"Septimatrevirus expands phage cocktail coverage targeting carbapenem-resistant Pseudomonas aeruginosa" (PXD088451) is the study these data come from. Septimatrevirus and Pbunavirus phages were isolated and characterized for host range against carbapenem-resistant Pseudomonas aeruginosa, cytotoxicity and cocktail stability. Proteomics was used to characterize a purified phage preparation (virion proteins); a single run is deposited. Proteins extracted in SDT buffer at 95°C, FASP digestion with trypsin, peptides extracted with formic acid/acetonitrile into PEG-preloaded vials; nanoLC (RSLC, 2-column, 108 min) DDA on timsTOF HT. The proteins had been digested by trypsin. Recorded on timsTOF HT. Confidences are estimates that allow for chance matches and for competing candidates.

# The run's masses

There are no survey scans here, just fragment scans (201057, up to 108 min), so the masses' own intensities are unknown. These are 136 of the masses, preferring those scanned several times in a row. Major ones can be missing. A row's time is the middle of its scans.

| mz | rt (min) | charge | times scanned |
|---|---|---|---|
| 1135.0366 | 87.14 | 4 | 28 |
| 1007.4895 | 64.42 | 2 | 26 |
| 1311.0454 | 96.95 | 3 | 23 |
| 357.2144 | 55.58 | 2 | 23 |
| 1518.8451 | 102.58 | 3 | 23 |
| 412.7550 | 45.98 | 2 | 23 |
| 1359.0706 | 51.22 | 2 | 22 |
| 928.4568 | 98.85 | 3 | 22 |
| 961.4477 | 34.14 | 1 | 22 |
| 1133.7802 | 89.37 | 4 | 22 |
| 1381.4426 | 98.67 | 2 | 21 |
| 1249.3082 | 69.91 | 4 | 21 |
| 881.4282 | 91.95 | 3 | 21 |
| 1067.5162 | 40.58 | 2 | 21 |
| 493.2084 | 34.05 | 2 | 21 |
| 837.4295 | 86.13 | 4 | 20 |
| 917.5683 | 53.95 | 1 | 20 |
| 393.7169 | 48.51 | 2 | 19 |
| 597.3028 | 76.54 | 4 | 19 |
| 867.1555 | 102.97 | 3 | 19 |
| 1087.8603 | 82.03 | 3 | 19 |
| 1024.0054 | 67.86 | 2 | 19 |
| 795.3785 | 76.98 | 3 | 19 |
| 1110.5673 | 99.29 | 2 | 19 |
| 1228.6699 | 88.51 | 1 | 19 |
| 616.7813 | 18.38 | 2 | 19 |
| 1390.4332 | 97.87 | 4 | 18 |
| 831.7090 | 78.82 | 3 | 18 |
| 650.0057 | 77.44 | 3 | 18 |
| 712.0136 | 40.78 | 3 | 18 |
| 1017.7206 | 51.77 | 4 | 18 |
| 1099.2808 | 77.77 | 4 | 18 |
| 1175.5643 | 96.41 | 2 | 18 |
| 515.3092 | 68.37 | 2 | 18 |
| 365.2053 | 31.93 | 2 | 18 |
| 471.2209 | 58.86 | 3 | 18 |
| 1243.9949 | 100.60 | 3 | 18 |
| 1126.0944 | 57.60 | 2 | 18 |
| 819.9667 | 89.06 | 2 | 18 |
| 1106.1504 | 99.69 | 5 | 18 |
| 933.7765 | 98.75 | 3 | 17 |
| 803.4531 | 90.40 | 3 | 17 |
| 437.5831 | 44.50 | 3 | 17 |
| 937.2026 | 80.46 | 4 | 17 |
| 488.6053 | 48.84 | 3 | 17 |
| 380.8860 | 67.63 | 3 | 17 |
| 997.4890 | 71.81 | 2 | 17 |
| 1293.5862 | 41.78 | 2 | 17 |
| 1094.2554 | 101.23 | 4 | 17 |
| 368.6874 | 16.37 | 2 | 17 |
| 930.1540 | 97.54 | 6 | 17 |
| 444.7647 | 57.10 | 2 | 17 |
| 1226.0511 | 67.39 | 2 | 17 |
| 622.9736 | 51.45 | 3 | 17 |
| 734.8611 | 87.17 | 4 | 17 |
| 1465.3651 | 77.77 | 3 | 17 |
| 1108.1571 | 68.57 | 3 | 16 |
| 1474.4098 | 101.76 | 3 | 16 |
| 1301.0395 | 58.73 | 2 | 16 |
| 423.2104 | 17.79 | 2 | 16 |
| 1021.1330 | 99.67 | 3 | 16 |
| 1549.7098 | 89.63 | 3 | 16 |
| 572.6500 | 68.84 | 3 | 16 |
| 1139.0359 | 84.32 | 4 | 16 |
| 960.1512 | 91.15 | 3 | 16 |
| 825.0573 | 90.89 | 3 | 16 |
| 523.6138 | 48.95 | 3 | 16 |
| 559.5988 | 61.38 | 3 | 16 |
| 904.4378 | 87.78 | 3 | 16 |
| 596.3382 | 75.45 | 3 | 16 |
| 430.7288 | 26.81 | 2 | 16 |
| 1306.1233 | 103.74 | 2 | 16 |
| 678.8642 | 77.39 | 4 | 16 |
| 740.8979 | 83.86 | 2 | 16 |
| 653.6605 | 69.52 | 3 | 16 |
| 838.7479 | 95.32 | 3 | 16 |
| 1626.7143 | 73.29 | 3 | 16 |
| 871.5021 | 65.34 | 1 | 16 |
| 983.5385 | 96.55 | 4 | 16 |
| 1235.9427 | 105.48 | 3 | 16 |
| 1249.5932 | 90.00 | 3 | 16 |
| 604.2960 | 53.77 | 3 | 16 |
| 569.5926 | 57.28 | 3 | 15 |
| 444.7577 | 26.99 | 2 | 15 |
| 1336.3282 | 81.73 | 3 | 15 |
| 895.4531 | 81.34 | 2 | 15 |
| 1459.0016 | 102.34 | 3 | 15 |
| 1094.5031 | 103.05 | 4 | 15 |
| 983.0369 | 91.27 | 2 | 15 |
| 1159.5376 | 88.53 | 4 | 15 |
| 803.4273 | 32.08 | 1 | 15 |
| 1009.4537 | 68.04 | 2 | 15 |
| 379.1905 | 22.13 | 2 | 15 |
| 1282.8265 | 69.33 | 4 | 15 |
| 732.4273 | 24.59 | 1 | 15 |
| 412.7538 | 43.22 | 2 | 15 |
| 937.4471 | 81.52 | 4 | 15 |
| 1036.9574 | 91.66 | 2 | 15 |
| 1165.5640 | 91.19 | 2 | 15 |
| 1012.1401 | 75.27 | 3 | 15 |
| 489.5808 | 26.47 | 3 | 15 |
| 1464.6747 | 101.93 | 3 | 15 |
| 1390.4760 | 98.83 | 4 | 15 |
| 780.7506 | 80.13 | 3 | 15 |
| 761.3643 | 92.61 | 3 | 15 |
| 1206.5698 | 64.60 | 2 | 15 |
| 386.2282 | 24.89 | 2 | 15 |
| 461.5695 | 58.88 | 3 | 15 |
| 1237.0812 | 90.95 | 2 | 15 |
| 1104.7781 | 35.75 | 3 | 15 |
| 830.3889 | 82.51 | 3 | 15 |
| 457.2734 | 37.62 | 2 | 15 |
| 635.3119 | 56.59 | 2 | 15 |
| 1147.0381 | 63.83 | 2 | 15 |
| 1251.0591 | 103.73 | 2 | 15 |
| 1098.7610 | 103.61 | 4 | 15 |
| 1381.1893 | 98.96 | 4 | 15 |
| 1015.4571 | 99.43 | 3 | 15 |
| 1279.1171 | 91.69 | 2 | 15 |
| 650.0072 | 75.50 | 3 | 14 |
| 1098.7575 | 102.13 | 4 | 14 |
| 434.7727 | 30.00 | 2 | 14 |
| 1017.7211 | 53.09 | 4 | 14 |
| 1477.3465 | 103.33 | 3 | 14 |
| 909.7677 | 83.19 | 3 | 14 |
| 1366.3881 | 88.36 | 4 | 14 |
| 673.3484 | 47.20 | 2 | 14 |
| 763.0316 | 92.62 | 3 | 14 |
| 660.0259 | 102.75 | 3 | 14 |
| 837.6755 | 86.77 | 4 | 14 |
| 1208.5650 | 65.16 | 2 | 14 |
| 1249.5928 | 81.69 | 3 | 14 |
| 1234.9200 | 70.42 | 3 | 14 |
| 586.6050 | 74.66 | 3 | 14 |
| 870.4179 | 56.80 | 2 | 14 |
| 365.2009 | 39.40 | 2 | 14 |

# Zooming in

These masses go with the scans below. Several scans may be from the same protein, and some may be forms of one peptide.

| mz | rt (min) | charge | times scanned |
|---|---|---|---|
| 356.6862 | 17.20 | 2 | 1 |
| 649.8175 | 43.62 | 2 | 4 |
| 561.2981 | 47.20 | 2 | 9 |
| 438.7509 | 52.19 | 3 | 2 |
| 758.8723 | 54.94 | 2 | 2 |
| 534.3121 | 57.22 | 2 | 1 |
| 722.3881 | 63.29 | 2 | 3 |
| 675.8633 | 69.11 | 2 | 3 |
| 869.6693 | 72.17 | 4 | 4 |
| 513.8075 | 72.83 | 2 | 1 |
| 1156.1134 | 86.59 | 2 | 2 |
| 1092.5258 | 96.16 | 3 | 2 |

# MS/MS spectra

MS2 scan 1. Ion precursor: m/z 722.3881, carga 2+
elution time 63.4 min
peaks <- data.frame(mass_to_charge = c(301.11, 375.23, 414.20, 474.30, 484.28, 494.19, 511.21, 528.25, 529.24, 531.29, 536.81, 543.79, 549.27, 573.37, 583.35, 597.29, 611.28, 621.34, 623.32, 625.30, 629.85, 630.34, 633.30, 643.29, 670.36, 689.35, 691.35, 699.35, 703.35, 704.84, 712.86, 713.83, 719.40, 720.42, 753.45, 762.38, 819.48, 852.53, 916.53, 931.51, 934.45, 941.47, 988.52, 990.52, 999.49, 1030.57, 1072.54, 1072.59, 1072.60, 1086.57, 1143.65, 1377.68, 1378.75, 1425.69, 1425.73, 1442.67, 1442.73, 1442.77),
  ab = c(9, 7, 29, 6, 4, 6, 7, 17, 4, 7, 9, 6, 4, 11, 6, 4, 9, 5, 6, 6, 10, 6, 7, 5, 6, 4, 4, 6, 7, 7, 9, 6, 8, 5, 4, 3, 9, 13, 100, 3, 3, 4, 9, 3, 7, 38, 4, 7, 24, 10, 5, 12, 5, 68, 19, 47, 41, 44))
Fragment matches:
301.11 → b3
375.23 → y3
414.20 → b4
474.30 → y4
511.21 → b5-NH3
528.25 → b5
573.37 → y5
621.34 → y11-NH3^2+
625.30 → b6
629.85 → y11^2+
720.42 → y6
819.48 → y7
852.53 → y8-CH4SO
916.53 → y8
1030.57 → y9
1143.65 → y10
Interpretation: NADLNPVM(ox)VVVTR [99%]

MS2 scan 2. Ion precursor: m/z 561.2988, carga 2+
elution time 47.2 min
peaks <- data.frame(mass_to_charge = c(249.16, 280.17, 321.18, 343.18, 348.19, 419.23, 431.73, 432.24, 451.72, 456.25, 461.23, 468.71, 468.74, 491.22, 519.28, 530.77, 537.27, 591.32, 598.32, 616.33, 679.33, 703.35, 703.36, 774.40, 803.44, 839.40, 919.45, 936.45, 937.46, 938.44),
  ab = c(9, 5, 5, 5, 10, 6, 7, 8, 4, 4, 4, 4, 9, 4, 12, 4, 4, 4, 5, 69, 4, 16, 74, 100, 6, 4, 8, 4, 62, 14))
Fragment matches:
343.18 → y7-H2O^2+
348.19 → b3
419.23 → b4
432.24 → y4
519.28 → y5
598.32 → y6-H2O
616.33 → y6
703.36 → y7
774.40 → y8
803.44 → b8
919.45 → y9-H2O
937.46 → y9
Interpretation: ALYASPSLGDK [99%]

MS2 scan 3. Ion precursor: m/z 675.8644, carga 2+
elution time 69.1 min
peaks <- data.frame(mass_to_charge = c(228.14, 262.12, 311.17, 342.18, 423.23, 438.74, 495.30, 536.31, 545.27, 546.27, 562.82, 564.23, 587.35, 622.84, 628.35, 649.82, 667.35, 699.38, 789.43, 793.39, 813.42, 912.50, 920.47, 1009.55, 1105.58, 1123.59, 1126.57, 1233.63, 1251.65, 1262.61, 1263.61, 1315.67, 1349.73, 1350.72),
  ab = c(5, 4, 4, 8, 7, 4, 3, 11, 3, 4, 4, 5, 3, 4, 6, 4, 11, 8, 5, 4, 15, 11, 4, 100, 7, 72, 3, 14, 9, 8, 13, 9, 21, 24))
Fragment matches:
228.14 → b2
311.17 → int NPV
342.18 → b3
423.23 → y3
536.31 → y4
667.35 → precursor-NH3^2+
699.38 → y5
813.42 → y6
912.50 → y7
1009.55 → y8
1105.58 → y9-H2O
1123.59 → y9
1233.63 → y10-H2O
1251.65 → y10
Interpretation: VQNPVNYITFR [99%]

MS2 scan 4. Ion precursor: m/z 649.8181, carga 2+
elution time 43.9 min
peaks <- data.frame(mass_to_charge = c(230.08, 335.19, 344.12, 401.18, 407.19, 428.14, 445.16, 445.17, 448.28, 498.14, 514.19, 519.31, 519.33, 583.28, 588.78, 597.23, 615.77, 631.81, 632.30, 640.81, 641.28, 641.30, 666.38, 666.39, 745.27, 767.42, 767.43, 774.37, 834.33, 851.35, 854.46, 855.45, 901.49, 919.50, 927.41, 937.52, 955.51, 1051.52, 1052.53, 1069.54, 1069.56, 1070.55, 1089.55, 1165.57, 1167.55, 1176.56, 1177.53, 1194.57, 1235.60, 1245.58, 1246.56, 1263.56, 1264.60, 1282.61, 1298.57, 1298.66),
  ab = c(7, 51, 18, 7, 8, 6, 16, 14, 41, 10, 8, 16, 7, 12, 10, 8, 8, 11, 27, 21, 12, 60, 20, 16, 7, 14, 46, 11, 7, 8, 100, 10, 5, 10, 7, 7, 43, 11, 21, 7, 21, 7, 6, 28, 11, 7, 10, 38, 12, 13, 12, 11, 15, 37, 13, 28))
Fragment matches:
230.08 → b2
335.19 → y3
344.12 → b3
428.14 → b4-NH3
445.17 → b4
448.28 → y4
514.19 → b5-H2O
519.31 → y5
640.81 → precursor-H2O^2+
641.30 → precursor-NH3^2+
666.38 → y6
767.43 → y7
834.33 → b8-NH3
851.35 → b8
854.46 → y8
937.52 → y9-H2O
955.51 → y9
1051.52 → y10-H2O
1052.53 → y10-NH3
1069.56 → y10
1167.55 → y11-NH3
Interpretation: NDNTSTFAITSK [99%]

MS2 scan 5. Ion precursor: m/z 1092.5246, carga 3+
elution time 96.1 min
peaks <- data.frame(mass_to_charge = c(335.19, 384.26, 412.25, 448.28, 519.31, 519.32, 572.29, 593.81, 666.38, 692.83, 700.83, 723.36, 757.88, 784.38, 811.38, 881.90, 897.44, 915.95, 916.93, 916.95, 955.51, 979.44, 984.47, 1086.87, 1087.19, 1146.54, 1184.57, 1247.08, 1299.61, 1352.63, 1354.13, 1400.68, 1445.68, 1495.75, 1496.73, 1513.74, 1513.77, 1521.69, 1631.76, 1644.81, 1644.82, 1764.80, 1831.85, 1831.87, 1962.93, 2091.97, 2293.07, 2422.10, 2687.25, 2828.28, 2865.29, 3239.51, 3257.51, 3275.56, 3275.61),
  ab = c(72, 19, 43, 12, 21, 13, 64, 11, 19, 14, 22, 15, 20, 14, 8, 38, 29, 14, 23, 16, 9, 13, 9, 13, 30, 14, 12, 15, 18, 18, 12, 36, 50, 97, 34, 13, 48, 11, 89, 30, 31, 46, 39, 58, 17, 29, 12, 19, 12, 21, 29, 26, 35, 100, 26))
Against scan 4, the neutral mass is about 1976.93 Da heavier. Shared peaks include scan 4's y3, y4, y5, y6 and y9. Moved by the same mass: that scan's b4 to 2422.10 (b22 here), b8 to 2828.28 (b26 here).
Fragment matches:
335.19 → y3
412.25 → b4
448.28 → y4
519.31 → y5
572.29 → b5
666.38 → y6
723.36 → y13^2+
784.38 → b7
881.90 → y16^2+
897.44 → b8
955.51 → y9
984.47 → b9
1146.54 → y21^2+
1184.57 → y11
1352.63 → y25^2+
1400.68 → b13
1445.68 → y13
1495.75 → b14-H2O
1496.73 → b14-NH3
1513.77 → b14
1631.76 → y15
1644.81 → b15
1962.93 → y18
2091.97 → b19
2422.10 → b22
2687.25 → y25-NH3
2828.28 → b26
3275.56 → precursor
Interpretation: INAIC(cam)PDLSTVESIMN(deam)AFNDNTSTFAITSK [65%]; or INAIC(cam)PDLSTVESIMNAFN(deam)DNTSTFAITSK [25%]
Positional isomers that this scan does not fully resolve.

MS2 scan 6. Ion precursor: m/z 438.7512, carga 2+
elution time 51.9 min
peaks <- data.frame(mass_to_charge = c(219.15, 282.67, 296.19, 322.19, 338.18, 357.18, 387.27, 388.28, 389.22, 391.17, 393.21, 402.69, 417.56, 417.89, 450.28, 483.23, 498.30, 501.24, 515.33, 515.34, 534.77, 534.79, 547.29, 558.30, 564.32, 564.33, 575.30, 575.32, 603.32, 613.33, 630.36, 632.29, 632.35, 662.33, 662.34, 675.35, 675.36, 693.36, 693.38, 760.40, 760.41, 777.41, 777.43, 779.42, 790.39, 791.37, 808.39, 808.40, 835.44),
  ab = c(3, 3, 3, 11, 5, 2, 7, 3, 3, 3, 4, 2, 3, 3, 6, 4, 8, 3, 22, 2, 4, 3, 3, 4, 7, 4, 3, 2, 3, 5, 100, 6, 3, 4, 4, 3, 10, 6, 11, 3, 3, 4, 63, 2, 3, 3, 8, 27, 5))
Fragment matches:
219.15 → a2
357.18 → int DQL
387.27 → y3
389.22 → y6^2+
391.17 → int FDQ
498.30 → y4-NH3
515.33 → y4
575.32 → a5
603.32 → b5
613.33 → y5-NH3
630.36 → y5
760.40 → y6-NH3
777.43 → y6
Interpretation: VFDQLVR [90%]

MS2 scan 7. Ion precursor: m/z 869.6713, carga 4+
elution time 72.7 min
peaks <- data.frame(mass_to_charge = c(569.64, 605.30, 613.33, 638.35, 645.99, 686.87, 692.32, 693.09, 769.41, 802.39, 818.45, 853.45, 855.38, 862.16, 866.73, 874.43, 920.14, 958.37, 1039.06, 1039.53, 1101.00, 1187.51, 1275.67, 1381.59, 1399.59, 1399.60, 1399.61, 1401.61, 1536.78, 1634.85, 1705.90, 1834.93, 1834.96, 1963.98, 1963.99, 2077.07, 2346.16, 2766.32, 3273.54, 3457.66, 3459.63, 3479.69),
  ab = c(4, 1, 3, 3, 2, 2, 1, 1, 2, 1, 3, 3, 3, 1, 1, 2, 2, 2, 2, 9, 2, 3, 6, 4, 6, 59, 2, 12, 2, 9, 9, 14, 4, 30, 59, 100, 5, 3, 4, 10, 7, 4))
Fragment matches:
605.30 → y6
638.35 → b11^2+
686.87 → b12^2+
692.32 → y7
853.45 → b15^2+
855.38 → y8
874.43 → b24^3+
1101.00 → y21^2+
1187.51 → y12
1275.67 → b11
1381.59 → y14-H2O
1399.60 → y14
1634.85 → b14
1705.90 → b15
1834.93 → b16
1963.98 → b17
2077.07 → b18
2346.16 → b21
2766.32 → b25-H2O
Interpretation: LDRPEHETLALPYVAEELPN(deam)GSTSYSSEANGK [85%]

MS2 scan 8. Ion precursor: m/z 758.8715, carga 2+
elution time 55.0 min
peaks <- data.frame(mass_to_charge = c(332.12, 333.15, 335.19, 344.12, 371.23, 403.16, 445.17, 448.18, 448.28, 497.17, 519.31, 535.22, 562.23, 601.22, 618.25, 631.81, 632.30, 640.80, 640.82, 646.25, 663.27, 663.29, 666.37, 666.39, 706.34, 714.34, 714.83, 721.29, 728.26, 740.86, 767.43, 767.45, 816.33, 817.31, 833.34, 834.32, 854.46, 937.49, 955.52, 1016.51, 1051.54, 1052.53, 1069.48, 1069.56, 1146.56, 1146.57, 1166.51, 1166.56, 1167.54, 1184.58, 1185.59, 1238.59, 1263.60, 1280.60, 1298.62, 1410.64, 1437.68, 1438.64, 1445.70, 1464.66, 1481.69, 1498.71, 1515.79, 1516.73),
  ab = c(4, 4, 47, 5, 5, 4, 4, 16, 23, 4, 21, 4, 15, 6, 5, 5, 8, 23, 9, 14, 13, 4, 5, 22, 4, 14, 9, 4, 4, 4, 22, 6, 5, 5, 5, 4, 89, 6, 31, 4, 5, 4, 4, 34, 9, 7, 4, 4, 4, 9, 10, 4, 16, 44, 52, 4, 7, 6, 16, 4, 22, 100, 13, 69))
Relative to scan 4, the neutral mass is about 218.11 Da heavier. Shared peaks include scan 4's y3, y4, y5, y6, y7, y8, y9 and y10. Moved by the same mass: that scan's b2 to 448.18 (b4 here), b3 to 562.23 (b5 here), b4 to 663.27 (b6 here).
Fragment matches:
333.15 → b3
335.19 → y3
445.17 → int NDNT
448.18 → b4
448.28 → y4
519.31 → y5
562.23 → b5
640.82 → y12-H2O^2+
646.25 → b6-NH3
663.27 → b6
666.39 → y6
714.34 → y13-H2O^2+
714.83 → y13-NH3^2+
767.43 → y7
833.34 → b8-H2O
834.32 → b8-NH3
854.46 → y8
937.49 → y9-H2O
955.52 → y9
1051.54 → y10-H2O
1052.53 → y10-NH3
1069.56 → y10
1166.56 → y11-H2O
1184.58 → y11
1185.59 → y11 iso1
1280.60 → y12-H2O
1298.62 → y12
1445.70 → y13
1516.73 → precursor
Interpretation: AFNDNTSTFAITSK [99%]

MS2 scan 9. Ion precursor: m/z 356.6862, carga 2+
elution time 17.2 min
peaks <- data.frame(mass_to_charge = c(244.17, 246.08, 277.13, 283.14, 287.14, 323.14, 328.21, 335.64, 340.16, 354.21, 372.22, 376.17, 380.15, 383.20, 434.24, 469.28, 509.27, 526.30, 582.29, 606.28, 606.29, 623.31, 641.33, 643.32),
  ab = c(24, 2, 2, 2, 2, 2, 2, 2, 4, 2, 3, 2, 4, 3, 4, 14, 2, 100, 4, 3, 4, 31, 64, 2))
Fragment matches:
244.17 → y2
283.14 → int GPQ
323.14 → b4-H2O
354.21 → y3-H2O
469.28 → y4
509.27 → y5-NH3
526.30 → y5
623.31 → y6-H2O
641.33 → y6
Interpretation: ADGPQPK [99%]

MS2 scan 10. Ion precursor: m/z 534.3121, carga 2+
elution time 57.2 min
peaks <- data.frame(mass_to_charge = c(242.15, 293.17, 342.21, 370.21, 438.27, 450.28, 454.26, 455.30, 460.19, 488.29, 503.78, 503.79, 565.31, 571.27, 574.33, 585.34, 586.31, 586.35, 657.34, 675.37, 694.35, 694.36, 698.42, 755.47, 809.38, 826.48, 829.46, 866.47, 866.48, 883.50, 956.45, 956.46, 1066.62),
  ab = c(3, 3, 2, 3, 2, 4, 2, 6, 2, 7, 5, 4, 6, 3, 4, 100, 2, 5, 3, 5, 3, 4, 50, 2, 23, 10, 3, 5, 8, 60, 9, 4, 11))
Fragment matches:
242.15 → b3
293.17 → y5^2+
342.21 → a4
370.21 → b4
488.29 → y4
585.34 → y5
698.42 → y6
826.48 → y7
866.48 → y8-NH3
883.50 → y8
Interpretation: ALGQLPLAER [99%]

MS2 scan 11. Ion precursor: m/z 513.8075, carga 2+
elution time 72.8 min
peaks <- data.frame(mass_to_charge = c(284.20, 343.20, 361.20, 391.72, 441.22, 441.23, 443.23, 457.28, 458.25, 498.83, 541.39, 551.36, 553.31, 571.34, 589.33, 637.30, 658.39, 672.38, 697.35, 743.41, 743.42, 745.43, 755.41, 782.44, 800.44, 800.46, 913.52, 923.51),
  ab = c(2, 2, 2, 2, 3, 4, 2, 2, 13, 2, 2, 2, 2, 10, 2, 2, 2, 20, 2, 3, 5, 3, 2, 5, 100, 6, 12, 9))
Fragment matches:
361.20 → y2
391.72 → y7-H2O^2+
441.22 → y3-NH3
458.25 → y3
551.36 → b6-H2O
571.34 → y4
672.38 → y5
743.42 → y6
782.44 → y7-H2O
800.44 → y7
913.52 → y8
Interpretation: LLGATLPWR [99%]

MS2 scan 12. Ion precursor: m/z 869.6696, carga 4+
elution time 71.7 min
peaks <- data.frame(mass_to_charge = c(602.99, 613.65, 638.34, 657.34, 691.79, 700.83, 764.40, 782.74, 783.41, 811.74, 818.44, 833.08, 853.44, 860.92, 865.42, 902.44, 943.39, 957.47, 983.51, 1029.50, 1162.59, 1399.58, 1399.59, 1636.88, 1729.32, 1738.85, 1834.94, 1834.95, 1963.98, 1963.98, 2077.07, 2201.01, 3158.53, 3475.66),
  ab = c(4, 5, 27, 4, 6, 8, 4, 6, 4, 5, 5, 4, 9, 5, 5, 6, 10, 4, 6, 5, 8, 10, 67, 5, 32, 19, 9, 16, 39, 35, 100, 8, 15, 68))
Same precursor as scan 7. A modification may sit on another residue here, which would move the fragments between the two sites. Shared peaks include that scan's b11^2+, b15^2+, b16, b17, b18 and y14.
Fragment matches:
638.34 → b11^2+
691.79 → y14-NH3^2+
853.44 → b15^2+
865.42 → precursor-NH3^4+
943.39 → y9
957.47 → b26^3+
1029.50 → b28^3+
1162.59 → b10
1399.59 → y14
1834.94 → b16
1963.98 → b17
2077.07 → b18
2201.01 → y21
3475.66 → precursor
Interpretation: LDRPEHETLALPYVAEELPNGSTSYSSEAN(deam)GK [65%]; or LDRPEHETLALPYVAEELPN(deam)GSTSYSSEANGK [10%]
Positional isomers that this scan does not fully resolve.

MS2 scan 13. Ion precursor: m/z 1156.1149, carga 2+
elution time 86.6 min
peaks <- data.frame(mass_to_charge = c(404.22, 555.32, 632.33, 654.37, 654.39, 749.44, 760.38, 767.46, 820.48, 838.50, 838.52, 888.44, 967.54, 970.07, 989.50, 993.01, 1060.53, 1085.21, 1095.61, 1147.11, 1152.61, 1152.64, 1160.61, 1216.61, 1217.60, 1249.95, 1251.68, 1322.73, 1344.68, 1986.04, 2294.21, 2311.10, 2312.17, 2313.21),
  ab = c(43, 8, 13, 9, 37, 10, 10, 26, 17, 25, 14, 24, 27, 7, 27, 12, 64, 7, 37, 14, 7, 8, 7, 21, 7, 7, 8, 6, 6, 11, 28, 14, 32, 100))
Fragment matches:
404.22 → y4
555.32 → b5
632.33 → y6
654.39 → b6
749.44 → b7-H2O
760.38 → y7
767.46 → b7
820.48 → b8-H2O
838.50 → b8
888.44 → y8
967.54 → b9
989.50 → y9
993.01 → y19^2+
1060.53 → y10
1095.61 → b10
1147.11 → precursor-H2O^2+
1152.64 → b11
1216.61 → y12
1251.68 → b12
1322.73 → b13
1344.68 → y13
Interpretation: NLVLDVLAEQGVATQQEVDAAK [99%]

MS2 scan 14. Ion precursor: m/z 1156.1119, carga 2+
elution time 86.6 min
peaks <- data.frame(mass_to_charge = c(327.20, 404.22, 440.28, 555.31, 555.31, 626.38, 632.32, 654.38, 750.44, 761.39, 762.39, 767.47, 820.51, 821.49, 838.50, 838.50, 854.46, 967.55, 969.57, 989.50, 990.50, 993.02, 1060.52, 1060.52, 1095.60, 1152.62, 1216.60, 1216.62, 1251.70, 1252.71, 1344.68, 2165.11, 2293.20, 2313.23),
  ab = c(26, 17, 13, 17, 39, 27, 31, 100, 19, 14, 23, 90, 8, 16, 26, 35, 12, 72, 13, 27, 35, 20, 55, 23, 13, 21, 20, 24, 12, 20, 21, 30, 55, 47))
The same precursor as scan 13 and at about the same time. Shared peaks include scan 13's b11, b12, y6, y9, y10, y12, y13 and y19^2+.
Fragment matches:
327.20 → b3
440.28 → b4
555.31 → b5
626.38 → a6
632.32 → y6
654.38 → b6
750.44 → b7-NH3
767.47 → b7
838.50 → b8
967.55 → b9
989.50 → y9
993.02 → y19^2+
1060.52 → y10
1095.60 → b10
1152.62 → b11
1216.62 → y12
1251.70 → b12
1344.68 → y13
2165.11 → b21
Interpretation: NLVLDVLAEQGVATQQEVDAAK [99%]

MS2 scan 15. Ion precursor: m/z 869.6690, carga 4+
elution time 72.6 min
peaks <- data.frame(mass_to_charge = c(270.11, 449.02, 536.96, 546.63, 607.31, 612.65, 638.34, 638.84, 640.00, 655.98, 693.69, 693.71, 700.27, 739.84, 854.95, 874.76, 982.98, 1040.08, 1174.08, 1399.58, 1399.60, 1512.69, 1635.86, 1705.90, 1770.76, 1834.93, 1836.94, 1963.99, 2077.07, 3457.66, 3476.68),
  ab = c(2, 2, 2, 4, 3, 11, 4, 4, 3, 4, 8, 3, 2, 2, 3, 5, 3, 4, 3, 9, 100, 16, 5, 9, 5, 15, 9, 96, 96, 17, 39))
Fragment matches:
270.11 → int PN(deam)G
638.34 → b11^2+
638.84 → b11^2+ iso1
1399.60 → y14
1512.69 → y15
1705.90 → b15
1770.76 → y17
1834.93 → b16
1963.99 → b17
2077.07 → b18
Interpretation: LDRPEHETLALPYVAEELPN(deam)GSTSYSSEANGK [30%]; or LDRPEHETLALPYVAEELPNGSTSYSSEAN(deam)GK [25%]
Positional isomers that this scan does not fully resolve.

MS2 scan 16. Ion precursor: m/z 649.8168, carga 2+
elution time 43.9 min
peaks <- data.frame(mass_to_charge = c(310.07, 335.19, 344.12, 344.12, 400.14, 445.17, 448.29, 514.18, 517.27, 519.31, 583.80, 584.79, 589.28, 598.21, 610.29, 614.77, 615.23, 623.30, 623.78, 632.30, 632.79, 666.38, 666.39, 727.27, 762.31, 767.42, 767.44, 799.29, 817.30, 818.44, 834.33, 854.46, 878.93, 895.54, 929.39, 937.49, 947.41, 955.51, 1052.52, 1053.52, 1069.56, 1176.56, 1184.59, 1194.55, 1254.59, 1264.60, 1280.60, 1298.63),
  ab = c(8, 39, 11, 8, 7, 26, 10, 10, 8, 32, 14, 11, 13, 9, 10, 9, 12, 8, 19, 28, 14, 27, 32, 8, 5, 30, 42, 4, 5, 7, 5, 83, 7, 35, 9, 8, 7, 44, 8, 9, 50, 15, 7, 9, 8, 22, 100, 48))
The same precursor as scan 4 and at about the same time. Recurring here: that scan's b4, y3, y5, y6, y7, y8, y9 and y10.
Fragment matches:
335.19 → y3
344.12 → b3
445.17 → b4
514.18 → b5-H2O
519.31 → y5
583.80 → y11-H2O^2+
615.23 → b6-H2O
666.38 → y6
762.31 → b7-H2O
767.42 → y7
834.33 → b8-NH3
854.46 → y8
937.49 → y9-H2O
947.41 → b9-NH3
955.51 → y9
1052.52 → y10-NH3
1053.52 → y10-NH3 iso1
1069.56 → y10
1184.59 → y11
Interpretation: NDNTSTFAITSK [99%]

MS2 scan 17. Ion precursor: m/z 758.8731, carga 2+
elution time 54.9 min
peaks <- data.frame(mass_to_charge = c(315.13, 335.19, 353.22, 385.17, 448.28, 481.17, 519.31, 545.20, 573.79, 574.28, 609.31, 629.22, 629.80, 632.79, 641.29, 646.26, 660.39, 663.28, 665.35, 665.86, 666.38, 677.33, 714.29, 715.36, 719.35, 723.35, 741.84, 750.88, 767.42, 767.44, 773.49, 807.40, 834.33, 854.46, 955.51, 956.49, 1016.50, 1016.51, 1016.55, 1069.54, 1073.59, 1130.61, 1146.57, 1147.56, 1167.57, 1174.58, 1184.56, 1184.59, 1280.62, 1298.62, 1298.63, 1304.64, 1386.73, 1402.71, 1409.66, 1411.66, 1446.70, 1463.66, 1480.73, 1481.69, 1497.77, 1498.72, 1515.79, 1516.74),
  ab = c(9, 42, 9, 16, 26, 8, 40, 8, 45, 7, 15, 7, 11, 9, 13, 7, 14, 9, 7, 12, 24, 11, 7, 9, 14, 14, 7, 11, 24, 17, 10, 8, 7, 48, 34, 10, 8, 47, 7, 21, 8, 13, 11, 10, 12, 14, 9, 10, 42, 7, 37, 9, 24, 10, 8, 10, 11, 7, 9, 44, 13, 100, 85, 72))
The same precursor as scan 8 and at about the same time. The peaks in common include scan 8's y5, y6, y7, y8, y9, y10, y11 and y12.
Fragment matches:
335.19 → y3
448.28 → y4
519.31 → y5
545.20 → b5-NH3
641.29 → y12-NH3^2+
663.28 → b6
666.38 → y6
723.35 → y13^2+
767.42 → y7
834.33 → b8-NH3
854.46 → y8
955.51 → y9
1069.54 → y10
1167.57 → y11-NH3
1184.59 → y11
1280.62 → y12-H2O
1298.62 → y12
Interpretation: AFNDNTSTFAITSK [99%]

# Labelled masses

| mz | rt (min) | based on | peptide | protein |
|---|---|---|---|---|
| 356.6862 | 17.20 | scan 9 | ADGPQPK | - |
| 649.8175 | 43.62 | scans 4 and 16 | NDNTSTFAITSK | Tail fiber protein (A0A6M4BD05) |
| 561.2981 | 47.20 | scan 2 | ALYASPSLGDK | - |
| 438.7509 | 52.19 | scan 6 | VFDQLVR | - |
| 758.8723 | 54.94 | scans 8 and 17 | AFNDNTSTFAITSK | Tail fiber protein (A0A6M4BD05) |
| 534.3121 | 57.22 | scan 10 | ALGQLPLAER | - |
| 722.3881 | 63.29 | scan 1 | NADLNPVM(ox)VVVTR | - |
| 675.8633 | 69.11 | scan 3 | VQNPVNYITFR | - |
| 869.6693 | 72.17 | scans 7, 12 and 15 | LDRPEHETLALPYVAEELPN(deam)GSTSYSSEANGK | - |
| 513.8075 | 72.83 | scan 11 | LLGATLPWR | - |
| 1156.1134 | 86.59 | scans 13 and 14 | NLVLDVLAEQGVATQQEVDAAK | - |
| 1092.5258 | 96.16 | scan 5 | INAIC(cam)PDLSTVESIMN(deam)AFNDNTSTFAITSK (site uncertain) | Tail fiber protein (A0A6M4BD05) |

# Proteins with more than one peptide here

- Scans 4, 5, 8, 16 and 17: 3 peptides of Tail fiber protein (A0A6M4BD05, Pseudomonas phage Epa15). These scans cover residues 79-108 of its 197 residues.